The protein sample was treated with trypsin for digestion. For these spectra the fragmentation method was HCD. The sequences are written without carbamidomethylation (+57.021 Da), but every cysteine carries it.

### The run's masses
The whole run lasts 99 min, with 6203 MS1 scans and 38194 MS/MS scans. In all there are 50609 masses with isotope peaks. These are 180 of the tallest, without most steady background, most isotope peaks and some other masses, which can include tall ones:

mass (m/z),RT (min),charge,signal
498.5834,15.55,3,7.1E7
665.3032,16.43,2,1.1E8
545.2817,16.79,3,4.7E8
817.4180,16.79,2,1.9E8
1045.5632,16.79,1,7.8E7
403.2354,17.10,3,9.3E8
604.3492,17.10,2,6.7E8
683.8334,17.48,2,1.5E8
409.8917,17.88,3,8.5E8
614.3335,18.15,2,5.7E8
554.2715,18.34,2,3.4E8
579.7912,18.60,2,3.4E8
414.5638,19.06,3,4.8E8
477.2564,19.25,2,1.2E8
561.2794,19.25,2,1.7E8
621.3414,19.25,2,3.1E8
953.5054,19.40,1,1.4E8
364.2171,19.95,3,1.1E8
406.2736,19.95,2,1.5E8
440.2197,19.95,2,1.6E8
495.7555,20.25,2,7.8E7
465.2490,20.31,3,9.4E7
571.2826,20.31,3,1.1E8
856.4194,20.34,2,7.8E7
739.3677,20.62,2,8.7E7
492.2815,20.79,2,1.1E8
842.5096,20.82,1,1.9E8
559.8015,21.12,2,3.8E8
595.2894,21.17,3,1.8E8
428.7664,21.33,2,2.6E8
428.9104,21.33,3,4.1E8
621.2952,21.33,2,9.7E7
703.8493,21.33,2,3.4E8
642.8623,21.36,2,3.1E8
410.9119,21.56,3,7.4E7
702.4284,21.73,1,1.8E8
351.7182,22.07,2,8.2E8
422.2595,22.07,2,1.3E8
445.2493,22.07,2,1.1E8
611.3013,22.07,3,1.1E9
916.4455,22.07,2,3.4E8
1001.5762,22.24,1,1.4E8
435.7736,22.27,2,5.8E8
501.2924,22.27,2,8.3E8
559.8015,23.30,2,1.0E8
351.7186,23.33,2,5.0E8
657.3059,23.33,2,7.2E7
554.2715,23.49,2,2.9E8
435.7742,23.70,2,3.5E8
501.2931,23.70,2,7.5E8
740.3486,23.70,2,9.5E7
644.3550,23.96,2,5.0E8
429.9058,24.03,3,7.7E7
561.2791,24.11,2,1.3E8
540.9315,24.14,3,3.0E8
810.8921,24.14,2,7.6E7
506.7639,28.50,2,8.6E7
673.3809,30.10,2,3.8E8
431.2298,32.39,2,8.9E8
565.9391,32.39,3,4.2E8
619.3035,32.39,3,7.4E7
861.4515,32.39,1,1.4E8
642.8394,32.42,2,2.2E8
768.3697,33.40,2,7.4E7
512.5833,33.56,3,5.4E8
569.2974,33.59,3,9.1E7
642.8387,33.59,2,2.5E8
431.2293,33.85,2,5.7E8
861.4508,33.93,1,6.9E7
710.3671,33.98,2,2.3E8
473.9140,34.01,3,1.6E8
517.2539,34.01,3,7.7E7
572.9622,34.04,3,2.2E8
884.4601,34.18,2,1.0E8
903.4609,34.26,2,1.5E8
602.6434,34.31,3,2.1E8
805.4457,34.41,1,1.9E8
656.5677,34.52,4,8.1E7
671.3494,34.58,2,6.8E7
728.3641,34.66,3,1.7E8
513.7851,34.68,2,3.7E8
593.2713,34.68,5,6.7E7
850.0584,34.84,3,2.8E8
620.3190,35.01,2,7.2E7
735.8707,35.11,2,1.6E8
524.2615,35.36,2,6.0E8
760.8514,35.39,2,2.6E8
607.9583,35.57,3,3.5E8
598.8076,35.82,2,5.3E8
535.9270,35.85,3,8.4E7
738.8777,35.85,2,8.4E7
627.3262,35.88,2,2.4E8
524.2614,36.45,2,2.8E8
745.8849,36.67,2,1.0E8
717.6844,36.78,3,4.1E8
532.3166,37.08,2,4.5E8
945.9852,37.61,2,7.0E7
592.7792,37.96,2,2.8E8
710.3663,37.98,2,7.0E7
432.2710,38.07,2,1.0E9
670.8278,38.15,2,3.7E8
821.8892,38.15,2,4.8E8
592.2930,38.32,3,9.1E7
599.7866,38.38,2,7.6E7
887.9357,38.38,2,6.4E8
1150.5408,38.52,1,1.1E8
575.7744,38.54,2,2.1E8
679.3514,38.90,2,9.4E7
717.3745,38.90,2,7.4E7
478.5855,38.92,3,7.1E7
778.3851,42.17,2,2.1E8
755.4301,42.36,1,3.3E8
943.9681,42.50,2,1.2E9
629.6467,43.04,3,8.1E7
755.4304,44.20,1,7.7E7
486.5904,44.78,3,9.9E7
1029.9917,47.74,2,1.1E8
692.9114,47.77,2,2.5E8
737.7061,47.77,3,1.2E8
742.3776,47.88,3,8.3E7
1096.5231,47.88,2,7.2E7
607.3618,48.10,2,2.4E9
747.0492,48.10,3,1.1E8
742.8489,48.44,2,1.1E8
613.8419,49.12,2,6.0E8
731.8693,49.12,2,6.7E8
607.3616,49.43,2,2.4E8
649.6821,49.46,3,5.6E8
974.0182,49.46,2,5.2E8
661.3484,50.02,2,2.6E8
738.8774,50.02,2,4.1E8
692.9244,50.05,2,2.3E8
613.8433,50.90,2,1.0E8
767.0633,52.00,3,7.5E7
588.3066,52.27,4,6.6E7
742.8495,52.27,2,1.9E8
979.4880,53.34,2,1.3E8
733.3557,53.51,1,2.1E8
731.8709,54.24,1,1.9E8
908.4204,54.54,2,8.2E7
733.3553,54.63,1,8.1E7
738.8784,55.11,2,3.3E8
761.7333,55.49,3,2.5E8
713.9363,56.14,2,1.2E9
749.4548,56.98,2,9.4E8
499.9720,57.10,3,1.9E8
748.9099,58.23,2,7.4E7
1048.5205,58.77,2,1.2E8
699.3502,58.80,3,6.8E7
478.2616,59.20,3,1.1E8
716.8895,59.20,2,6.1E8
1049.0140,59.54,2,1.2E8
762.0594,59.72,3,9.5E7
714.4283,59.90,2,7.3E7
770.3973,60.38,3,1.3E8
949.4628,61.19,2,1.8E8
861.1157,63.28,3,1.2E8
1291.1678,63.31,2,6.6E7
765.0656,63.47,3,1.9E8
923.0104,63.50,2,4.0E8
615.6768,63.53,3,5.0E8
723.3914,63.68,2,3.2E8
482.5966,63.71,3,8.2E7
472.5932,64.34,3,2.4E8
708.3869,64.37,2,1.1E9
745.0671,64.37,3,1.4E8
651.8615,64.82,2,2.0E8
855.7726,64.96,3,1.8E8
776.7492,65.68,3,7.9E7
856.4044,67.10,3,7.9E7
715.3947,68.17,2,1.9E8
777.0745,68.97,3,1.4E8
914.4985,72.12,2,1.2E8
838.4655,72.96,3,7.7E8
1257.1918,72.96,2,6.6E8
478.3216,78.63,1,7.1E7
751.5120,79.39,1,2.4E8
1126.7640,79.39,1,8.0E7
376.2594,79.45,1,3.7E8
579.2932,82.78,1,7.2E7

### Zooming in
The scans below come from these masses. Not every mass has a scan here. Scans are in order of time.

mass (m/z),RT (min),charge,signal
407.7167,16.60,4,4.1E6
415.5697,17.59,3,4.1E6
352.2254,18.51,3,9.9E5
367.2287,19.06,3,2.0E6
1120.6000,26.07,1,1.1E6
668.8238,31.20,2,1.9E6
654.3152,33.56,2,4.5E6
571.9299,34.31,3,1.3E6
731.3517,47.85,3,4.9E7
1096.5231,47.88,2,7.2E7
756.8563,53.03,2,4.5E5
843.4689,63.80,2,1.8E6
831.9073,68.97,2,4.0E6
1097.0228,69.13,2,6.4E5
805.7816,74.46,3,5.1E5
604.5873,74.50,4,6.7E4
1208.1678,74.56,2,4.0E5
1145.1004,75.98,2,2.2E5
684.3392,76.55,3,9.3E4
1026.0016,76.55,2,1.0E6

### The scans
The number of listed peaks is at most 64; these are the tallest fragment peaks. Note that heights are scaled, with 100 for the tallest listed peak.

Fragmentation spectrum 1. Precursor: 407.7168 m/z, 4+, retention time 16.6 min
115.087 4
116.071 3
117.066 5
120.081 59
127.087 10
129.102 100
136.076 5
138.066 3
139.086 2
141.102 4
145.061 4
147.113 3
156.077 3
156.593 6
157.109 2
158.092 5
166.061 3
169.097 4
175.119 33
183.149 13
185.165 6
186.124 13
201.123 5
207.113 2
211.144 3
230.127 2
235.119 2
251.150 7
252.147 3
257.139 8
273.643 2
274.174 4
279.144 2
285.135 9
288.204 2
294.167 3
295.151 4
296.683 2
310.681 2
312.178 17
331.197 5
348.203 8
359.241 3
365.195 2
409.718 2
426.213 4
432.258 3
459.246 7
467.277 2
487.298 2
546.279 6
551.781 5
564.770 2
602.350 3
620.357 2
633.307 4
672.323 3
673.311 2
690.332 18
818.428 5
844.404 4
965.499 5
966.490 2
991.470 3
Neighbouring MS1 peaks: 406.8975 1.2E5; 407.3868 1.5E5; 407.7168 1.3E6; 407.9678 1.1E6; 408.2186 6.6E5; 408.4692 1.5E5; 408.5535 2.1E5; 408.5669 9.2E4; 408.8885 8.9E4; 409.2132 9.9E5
Interpretation: AAPVEWRKGSET[+27.9949]LR
P(correct): 0.40
Alternative assignments: none of these, probability 0.60
Explained peaks: a2 at 115.087; y1-NH3 at 158.092; y1 at 175.119; y4 2+ at 273.643; y2 at 288.204; y7 2+ at 409.718; y4 at 546.279; y5 at 633.307; y6-H2O at 672.323; y6-NH3 at 673.311; y6 at 690.332; y7 at 818.428

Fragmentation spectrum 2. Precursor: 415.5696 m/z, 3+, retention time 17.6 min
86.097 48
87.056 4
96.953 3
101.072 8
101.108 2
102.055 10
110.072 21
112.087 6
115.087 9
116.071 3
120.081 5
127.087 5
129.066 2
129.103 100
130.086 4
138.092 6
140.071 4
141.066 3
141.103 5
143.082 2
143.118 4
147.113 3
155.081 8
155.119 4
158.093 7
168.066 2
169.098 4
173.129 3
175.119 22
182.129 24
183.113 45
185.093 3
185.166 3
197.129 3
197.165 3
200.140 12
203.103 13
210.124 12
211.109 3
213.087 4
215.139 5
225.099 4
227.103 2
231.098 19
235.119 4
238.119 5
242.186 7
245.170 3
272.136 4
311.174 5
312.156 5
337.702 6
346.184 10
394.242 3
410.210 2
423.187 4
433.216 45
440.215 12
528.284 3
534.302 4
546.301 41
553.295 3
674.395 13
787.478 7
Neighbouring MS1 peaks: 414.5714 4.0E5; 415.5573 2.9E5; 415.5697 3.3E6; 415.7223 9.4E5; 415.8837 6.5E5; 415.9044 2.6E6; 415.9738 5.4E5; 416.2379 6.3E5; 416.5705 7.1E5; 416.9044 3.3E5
Interpretation: QVTELKLSGNR
P(correct): 0.99
Explained peaks: imm L/I at 86.097; imm N at 87.056; a1 at 101.072; imm K at 101.108; imm E at 102.055; imm R-NH3 at 112.087; y1-NH3 at 158.093; y1 at 175.119; a2 at 200.140; internal TE-CO at 203.103; b2-H2O at 210.124; b2-NH3 at 211.109; internal TE-H2O at 213.087; internal TE at 231.098; internal LK at 242.186; y2-NH3 at 272.136; b3-H2O at 311.174; b3-NH3 at 312.156; y6 2+ at 337.702; y3 at 346.184; y7 2+ at 394.242; y4 at 433.216; b4-H2O at 440.215; y5-H2O at 528.284; y5 at 546.301; b5-H2O at 553.295; y6 at 674.395; y7 at 787.478

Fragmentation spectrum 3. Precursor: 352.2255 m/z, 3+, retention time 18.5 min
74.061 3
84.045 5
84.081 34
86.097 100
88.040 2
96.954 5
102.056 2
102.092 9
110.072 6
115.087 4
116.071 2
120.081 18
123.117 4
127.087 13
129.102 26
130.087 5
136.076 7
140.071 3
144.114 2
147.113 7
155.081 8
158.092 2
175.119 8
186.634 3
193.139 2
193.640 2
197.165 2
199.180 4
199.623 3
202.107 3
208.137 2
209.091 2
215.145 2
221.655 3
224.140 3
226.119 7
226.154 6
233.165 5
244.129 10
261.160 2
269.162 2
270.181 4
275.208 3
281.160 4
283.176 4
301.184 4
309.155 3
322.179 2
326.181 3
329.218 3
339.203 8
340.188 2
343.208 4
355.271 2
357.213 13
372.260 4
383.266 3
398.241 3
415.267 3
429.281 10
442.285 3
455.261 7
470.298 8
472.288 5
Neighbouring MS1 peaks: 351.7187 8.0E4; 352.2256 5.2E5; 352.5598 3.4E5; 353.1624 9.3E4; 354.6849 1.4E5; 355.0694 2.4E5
Interpretation: not identified

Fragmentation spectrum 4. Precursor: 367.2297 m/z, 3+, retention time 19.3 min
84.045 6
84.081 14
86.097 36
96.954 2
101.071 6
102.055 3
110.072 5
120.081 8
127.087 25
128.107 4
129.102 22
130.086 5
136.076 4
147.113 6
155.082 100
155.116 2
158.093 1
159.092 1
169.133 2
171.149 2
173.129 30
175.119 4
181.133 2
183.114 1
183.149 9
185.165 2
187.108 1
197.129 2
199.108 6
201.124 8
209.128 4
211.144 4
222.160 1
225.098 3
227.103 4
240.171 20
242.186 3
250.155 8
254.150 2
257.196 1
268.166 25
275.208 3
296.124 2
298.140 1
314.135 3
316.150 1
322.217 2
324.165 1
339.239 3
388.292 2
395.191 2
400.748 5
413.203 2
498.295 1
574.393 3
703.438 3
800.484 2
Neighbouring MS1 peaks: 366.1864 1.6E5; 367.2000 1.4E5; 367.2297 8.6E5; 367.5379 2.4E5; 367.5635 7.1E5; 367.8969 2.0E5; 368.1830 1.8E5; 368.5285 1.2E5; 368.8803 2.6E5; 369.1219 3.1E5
Interpretation: TVVPESVLKK
P(correct): 0.99
Explained peaks: imm E-H2O at 84.045; imm K-NH3 at 84.081; imm L/I at 86.097; imm E at 102.055; y1-H2O at 129.102; y1-NH3 at 130.086; y1 at 147.113; a2 at 173.129; b2-H2O at 183.114; b2 at 201.124; y2-H2O at 257.196; y2 at 275.208; internal PES-H2O at 296.124; internal ESV-H2O at 298.140; internal PES at 314.135; internal ESV at 316.150; y3 at 388.292; y7 2+ at 400.748; internal VPES at 413.203; y5 at 574.393; y6 at 703.438; y7 at 800.484

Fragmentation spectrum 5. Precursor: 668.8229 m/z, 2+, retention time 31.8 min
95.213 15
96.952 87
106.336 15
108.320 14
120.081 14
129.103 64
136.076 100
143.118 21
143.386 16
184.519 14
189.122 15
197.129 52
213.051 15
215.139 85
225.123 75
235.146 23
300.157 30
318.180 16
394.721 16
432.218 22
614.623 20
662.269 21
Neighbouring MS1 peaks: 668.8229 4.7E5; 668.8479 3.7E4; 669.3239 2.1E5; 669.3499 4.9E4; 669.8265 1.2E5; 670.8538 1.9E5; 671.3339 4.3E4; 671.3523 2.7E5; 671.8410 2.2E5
Interpretation: ELGLYVDDNGNK
P(correct): 0.80
Alternative assignments: none of these, probability 0.20
Explained peaks: y1-H2O at 129.103; imm Y at 136.076; a2 at 215.139; b2-H2O at 225.123; b3 at 300.157; y3 at 318.180; y4 at 432.218; y6 at 662.269

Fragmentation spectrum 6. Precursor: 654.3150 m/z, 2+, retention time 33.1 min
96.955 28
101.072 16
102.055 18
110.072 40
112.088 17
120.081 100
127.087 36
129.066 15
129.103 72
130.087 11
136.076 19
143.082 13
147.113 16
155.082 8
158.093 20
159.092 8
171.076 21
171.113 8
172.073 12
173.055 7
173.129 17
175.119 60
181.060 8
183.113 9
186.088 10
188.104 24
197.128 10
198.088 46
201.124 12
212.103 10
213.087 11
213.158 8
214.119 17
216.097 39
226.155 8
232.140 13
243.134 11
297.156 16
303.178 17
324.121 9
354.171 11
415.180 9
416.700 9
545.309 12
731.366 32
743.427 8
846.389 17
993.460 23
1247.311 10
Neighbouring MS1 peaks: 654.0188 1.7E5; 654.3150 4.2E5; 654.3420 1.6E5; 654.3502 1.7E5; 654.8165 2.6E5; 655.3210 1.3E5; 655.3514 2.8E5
Interpretation: NTVFDGELEAGR
P(correct): 0.99
Explained peaks: internal AG-CO at 101.072; imm E at 102.055; imm R-NH3 at 112.088; imm F at 120.081; internal AG at 129.066; y1-NH3 at 158.093; internal DG at 173.055; internal TV-CO at 173.129; y1 at 175.119; internal TV-H2O at 183.113; a2 at 188.104; b2-H2O at 198.088; internal TV at 201.124; b2 at 216.097; y2 at 232.140; internal EL at 243.134; b3-H2O at 297.156; y3 at 303.178; internal DGEL at 415.180; y5 at 545.309; y7 at 731.366; y8 at 846.389; y9 at 993.460

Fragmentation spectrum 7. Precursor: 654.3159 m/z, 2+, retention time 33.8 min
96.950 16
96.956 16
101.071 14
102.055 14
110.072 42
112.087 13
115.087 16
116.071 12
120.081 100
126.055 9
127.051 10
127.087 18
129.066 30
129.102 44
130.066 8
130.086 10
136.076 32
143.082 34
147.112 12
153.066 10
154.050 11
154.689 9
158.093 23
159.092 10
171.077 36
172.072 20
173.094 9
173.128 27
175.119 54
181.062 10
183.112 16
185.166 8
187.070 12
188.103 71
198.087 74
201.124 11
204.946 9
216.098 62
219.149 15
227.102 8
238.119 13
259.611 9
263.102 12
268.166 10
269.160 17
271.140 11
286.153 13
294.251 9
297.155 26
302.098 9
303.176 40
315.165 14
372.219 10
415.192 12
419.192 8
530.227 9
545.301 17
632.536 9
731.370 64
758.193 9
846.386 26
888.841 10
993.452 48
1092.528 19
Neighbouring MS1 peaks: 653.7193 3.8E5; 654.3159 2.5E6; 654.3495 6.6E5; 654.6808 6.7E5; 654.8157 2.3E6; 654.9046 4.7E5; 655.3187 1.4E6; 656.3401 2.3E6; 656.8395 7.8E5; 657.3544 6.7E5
The same precursor as scan 6. Recurring here: that scan's b2, y1, y3, y5, y7, y8 and y9.
Interpretation: NTVFDGELEAGR
P(correct): 0.99
Explained peaks: internal AG-CO at 101.071; imm E at 102.055; imm R-NH3 at 112.087; imm F at 120.081; internal AG at 129.066; y1-NH3 at 158.093; internal TV-CO at 173.128; y1 at 175.119; internal TV-H2O at 183.112; internal GE at 187.070; a2 at 188.103; b2-H2O at 198.087; internal TV at 201.124; b2 at 216.098; internal FD at 263.102; y3-NH3 at 286.153; b3-H2O at 297.155; internal DGE at 302.098; y3 at 303.176; b3 at 315.165; y4-NH3 at 415.192; internal VFDG at 419.192; y5 at 545.301; y7 at 731.370; y8 at 846.386; y9 at 993.452; y10 at 1092.528

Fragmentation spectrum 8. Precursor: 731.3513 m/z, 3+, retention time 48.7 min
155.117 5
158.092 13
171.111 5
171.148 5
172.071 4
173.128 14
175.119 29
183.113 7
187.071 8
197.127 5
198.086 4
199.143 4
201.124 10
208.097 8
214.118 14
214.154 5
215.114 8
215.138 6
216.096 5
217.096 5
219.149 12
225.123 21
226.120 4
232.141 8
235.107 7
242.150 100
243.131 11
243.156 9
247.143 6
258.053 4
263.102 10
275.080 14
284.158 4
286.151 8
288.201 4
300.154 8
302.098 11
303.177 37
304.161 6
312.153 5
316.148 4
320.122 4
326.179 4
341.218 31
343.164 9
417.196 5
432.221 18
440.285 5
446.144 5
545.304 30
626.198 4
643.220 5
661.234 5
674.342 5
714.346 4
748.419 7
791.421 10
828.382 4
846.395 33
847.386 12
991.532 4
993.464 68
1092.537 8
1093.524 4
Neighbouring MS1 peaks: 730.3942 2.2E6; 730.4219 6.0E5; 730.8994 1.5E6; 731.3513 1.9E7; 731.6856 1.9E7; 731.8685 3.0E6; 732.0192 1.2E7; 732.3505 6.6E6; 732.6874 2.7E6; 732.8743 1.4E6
Compared with scan 7, the neutral mass is about 884.41 Da heavier. Shared peaks include that scan's y1, y3, y5, y8, y9 and y10.
Interpretation: LQVVNCNGNTVFDGELEAGR
P(correct): 0.99
Explained peaks: y1-NH3 at 158.092; internal VV-CO at 171.148; internal NG at 172.071; internal TV-CO at 173.128; y1 at 175.119; internal TV-H2O at 183.113; internal GE at 187.071; internal NT-H2O at 198.086; internal VV at 199.143; internal TV at 201.124; internal VN at 214.118; a2 at 214.154; y2-NH3 at 215.114; internal NT at 216.096; internal VF-CO at 219.149; b2-NH3 at 225.123; y2 at 232.141; internal FD-CO at 235.107; b2 at 242.150; internal VF at 247.143; internal FD at 263.102; internal NC at 275.080; y3-NH3 at 286.151; internal GEL at 300.154; internal DGE at 302.098; y3 at 303.177; internal FDG at 320.122; b3 at 341.218; y4 at 432.221; b4 at 440.285; internal NCNG at 446.144; y5 at 545.304; y6 at 674.342; y8-H2O at 828.382; y8 at 846.395; y9 at 993.464; y10 at 1092.537

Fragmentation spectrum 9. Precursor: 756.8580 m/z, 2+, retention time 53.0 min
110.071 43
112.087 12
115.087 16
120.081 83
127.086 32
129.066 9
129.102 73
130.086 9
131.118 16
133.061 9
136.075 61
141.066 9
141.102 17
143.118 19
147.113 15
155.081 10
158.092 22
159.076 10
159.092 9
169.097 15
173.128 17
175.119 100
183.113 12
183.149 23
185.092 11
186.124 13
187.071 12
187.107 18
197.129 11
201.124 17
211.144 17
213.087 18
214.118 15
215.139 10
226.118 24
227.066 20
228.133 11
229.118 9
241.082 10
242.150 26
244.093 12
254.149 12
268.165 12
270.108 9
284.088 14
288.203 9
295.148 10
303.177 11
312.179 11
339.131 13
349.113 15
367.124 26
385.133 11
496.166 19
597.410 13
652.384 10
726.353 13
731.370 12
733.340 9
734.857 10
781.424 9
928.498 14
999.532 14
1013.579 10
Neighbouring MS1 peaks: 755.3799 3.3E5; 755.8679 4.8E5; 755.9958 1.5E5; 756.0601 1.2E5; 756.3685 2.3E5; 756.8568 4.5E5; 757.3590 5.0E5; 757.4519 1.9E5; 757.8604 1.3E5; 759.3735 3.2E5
Interpretation: EN[-17.0265]GTEAFENLIHR
P(correct): 0.65
Alternative assignments: none of these, probability 0.35
Explained peaks: imm H at 110.071; imm R-NH3 at 112.087; imm F at 120.081; y1-NH3 at 158.092; y1 at 175.119; b2 at 227.066; b3 at 284.088; y2-NH3 at 295.148; y2 at 312.179; b4-H2O at 367.124; b4 at 385.133; b5-H2O at 496.166; y5 at 652.384; y6 at 781.424; y7 at 928.498; y8 at 999.532

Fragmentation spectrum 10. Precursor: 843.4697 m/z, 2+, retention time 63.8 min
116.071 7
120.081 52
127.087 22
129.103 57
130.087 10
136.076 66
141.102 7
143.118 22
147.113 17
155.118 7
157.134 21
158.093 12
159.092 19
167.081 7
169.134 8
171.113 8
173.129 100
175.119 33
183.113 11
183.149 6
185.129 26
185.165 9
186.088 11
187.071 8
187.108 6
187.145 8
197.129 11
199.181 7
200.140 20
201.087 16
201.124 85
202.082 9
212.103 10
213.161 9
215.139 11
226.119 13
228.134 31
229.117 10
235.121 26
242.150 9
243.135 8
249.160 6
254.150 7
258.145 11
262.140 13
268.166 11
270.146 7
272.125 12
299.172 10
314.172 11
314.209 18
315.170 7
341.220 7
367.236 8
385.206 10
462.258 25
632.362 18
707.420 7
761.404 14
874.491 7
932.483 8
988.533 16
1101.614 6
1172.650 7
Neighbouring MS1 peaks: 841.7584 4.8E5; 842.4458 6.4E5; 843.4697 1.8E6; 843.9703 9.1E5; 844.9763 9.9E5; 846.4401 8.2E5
Interpretation: TVLAEAINIEGLSLDK
P(correct): 0.99
Explained peaks: y1-H2O at 129.103; y1-NH3 at 130.087; y1 at 147.113; a2 at 173.129; b2-H2O at 183.113; b2 at 201.124; internal GLS at 258.145; y2 at 262.140; internal AEA at 272.125; internal AIN at 299.172; internal LAE at 314.172; b3 at 314.209; internal INI at 341.220; b4-H2O at 367.236; internal LAEA at 385.206; y4 at 462.258; y6 at 632.362; y7 at 761.404; y8 at 874.491; y9 at 988.533; y10 at 1101.614; y11 at 1172.650

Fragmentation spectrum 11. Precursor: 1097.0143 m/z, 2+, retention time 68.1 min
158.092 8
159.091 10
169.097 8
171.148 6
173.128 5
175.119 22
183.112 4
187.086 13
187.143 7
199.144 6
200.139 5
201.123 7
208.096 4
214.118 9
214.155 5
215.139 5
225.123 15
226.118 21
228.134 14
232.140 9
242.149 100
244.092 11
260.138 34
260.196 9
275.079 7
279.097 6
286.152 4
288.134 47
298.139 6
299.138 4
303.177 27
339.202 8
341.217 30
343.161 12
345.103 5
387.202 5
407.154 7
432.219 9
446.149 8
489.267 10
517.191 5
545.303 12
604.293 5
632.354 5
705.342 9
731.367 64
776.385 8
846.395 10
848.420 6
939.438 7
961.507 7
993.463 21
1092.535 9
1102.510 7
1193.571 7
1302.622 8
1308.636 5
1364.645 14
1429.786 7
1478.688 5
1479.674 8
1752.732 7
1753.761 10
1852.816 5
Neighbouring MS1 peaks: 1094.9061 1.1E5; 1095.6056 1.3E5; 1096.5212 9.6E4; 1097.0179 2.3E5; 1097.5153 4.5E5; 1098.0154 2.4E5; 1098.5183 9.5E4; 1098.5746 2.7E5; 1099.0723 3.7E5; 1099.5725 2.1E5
Compared with scan 8, the neutral mass is about 0.98 Da heavier. Shared peaks include scan 8's y1, y2, y3, y4, y5, y8, y9 and y10.
Interpretation: LQVVNCN[+0.9840]GNTVFDGELEAGR
P(correct): 0.75
Alternative assignments: LQVVN[+0.9840]CNGNTVFDGELEAGR, probability 0.25
Explained peaks under the best match: y1-NH3 at 158.092; internal VV-CO at 171.148; internal TV-CO at 173.128; y1 at 175.119; internal TV-H2O at 183.112; internal VV at 199.144; internal QV-CO at 200.139; internal TV at 201.123; internal VN at 214.118; a2 at 214.155; b2-NH3 at 225.123; internal QV at 228.134; y2 at 232.140; b2 at 242.149; internal NC at 275.079; y3-NH3 at 286.152; y3 at 303.177; b3 at 341.217; y4 at 432.219; y5 at 545.303; y7 at 731.367; y8 at 846.395; y9 at 993.463; y10 at 1092.535; y11 at 1193.571; y13 at 1364.645; y14 at 1479.674; y16 at 1753.761; y17 at 1852.816

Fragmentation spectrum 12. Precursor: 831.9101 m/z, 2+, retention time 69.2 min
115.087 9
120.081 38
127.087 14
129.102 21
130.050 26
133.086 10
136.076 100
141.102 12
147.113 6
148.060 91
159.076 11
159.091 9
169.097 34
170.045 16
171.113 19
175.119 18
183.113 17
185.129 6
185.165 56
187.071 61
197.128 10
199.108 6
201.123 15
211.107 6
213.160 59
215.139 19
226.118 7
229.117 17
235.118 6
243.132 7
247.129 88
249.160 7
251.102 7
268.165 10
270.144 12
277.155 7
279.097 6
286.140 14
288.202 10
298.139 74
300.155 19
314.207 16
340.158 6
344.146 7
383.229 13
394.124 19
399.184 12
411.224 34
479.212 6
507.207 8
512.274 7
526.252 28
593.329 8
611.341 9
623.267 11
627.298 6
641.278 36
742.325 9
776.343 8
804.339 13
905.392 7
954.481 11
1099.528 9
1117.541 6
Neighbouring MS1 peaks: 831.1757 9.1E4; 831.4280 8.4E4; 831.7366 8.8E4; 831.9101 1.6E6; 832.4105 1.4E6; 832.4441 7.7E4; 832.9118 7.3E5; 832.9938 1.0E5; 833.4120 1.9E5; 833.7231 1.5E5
Interpretation: VLTPAEIDDYLGEVE
P(correct): 0.99
Explained peaks: y1-H2O at 130.050; imm Y at 136.076; y1 at 148.060; a2 at 185.165; b2 at 213.160; y2-H2O at 229.117; y2 at 247.129; internal TPA at 270.144; internal GEV at 286.140; internal PAE at 298.139; internal LGE at 300.155; b3 at 314.207; internal IDD at 344.146; internal LTPA at 383.229; internal DDY at 394.124; internal PAEI at 411.224; internal IDDY at 507.207; internal PAEID at 526.252; b6-H2O at 593.329; b6 at 611.341; internal PAEIDD at 641.278; b9 at 954.481; b10-H2O at 1099.528; b10 at 1117.541

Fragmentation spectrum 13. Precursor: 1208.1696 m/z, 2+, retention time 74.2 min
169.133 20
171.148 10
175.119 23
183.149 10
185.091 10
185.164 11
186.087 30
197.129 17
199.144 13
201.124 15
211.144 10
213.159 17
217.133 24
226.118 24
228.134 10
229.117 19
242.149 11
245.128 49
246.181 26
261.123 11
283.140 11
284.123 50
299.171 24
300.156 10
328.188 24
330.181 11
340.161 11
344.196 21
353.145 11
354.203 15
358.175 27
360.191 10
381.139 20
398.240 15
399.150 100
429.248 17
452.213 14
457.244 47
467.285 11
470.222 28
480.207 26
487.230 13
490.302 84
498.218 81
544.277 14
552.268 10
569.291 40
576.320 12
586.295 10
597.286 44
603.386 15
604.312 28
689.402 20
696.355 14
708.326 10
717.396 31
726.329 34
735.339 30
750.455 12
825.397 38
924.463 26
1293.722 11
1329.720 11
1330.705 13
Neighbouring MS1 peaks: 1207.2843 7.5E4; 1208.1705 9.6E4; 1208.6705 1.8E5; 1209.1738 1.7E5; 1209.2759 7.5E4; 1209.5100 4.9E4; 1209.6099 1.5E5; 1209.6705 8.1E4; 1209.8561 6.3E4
Interpretation: VPGEDVVEVVVSPPYVFLPFVK
P(correct): 0.99
Explained peaks: a2 at 169.133; b2 at 197.129; y2 at 246.181; internal PGE at 284.123; internal VVE at 328.188; internal PFV at 344.196; internal PPY at 358.175; internal PYV at 360.191; internal PGED at 399.150; internal PPYV at 457.244; a5 at 470.222; b5-H2O at 480.207; y4 at 490.302; b5 at 498.218; a6 at 569.291; b6 at 597.286; y5 at 603.386; internal PPYVF at 604.312; b7 at 696.355; internal PPYVFL at 717.396; y6 at 750.455; b8 at 825.397; b9 at 924.463; y11 at 1293.722

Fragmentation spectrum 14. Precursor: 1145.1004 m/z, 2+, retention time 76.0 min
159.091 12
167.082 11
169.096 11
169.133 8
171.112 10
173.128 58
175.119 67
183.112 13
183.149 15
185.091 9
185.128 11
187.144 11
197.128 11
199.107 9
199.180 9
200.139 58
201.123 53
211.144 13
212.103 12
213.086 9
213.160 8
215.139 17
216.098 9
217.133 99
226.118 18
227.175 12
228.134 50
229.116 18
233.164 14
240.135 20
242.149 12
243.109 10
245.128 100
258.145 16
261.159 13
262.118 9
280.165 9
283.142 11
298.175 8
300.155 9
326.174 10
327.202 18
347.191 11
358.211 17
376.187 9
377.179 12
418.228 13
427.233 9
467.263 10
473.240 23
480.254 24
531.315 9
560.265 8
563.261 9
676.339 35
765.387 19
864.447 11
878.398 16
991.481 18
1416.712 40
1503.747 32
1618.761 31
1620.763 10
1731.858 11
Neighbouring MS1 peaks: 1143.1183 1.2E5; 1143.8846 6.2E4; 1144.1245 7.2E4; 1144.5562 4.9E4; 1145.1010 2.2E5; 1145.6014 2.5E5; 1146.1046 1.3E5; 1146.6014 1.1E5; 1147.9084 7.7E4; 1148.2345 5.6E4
Interpretation: SLLPFIDSPNTLLSDLWSDR
P(correct): 0.45
Alternative assignments: SLLPFLDSPNTLLSDLWSDR, probability 0.45
Explained peaks under the best match: imm W at 159.091; a2 at 173.128; y1 at 175.119; b2-H2O at 183.112; b2 at 201.123; internal LPF at 358.211; internal FID at 376.187; y3 at 377.179; internal PFID at 473.240; y4 at 563.261; y5 at 676.339; y7 at 878.398; y8 at 991.481; y12 at 1416.712; y13 at 1503.747; y14 at 1618.761; y15 at 1731.858

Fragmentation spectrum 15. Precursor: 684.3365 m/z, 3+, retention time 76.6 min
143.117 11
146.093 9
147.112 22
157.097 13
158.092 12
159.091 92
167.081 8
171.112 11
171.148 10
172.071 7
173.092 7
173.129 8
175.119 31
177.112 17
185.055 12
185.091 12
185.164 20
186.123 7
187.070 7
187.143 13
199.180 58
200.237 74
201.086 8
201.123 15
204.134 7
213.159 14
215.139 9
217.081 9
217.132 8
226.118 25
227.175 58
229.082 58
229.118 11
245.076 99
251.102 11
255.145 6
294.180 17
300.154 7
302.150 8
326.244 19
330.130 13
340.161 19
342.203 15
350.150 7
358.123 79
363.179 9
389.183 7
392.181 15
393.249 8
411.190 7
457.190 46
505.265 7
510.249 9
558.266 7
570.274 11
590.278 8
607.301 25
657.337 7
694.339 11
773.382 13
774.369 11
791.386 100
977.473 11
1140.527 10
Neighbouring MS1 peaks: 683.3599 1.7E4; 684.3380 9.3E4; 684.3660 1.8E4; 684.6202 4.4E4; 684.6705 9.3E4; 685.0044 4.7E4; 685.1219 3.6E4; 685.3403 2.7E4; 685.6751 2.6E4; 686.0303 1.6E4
Interpretation: [+42.0106]-ADEVILLDYWPSPFGMR
P(correct): 0.99
Explained peaks: internal PS-CO at 157.097; y1-NH3 at 158.092; imm W at 159.091; internal PS-H2O at 167.081; y1 at 175.119; internal PS at 185.091; internal VI-CO at 185.164; internal IL-CO at 199.180; a2 at 201.086; internal EV-CO at 201.123; internal VI at 213.159; internal DE-CO at 217.081; internal IL at 227.175; b2 at 229.082; internal EV at 229.118; internal DE at 245.076; internal PFG at 302.150; internal VIL at 326.244; a3 at 330.130; internal EVI at 342.203; internal YW at 350.150; b3 at 358.123; y3 at 363.179; internal SPFG at 389.183; internal LDY at 392.181; b4 at 457.190; internal LLDY at 505.265; y4 at 510.249; b5 at 570.274; y5-NH3 at 590.278; y5 at 607.301; y6 at 694.339; y7-H2O at 773.382; y7 at 791.386; y8 at 977.473; y9 at 1140.527

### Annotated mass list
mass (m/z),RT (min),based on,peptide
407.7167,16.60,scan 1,AAPVEWRKGSET[+27.9949]LR (only a guess)
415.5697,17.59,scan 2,QVTELKLSGNR
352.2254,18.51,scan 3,unassigned
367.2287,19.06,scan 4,TVVPESVLKK
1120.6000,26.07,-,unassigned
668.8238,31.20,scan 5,ELGLYVDDNGNK (uncertain)
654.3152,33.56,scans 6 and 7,NTVFDGELEAGR
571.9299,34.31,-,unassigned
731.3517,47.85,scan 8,LQVVNCNGNTVFDGELEAGR
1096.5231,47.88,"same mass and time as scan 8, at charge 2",LQVVNCNGNTVFDGELEAGR
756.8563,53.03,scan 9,EN[-17.0265]GTEAFENLIHR (uncertain)
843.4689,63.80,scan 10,TVLAEAINIEGLSLDK
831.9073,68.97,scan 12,VLTPAEIDDYLGEVE
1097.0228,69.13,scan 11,LQVVNCN[+0.9840]GNTVFDGELEAGR (site uncertain)
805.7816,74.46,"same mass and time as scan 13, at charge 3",VPGEDVVEVVVSPPYVFLPFVK
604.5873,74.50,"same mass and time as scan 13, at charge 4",VPGEDVVEVVVSPPYVFLPFVK
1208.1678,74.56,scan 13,VPGEDVVEVVVSPPYVFLPFVK
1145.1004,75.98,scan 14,SLLPFIDSPNTLLSDLWSDR (I or L uncertain)
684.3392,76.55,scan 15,[+42.0106]-ADEVILLDYWPSPFGMR
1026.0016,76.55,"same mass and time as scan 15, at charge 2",[+42.0106]-ADEVILLDYWPSPFGMR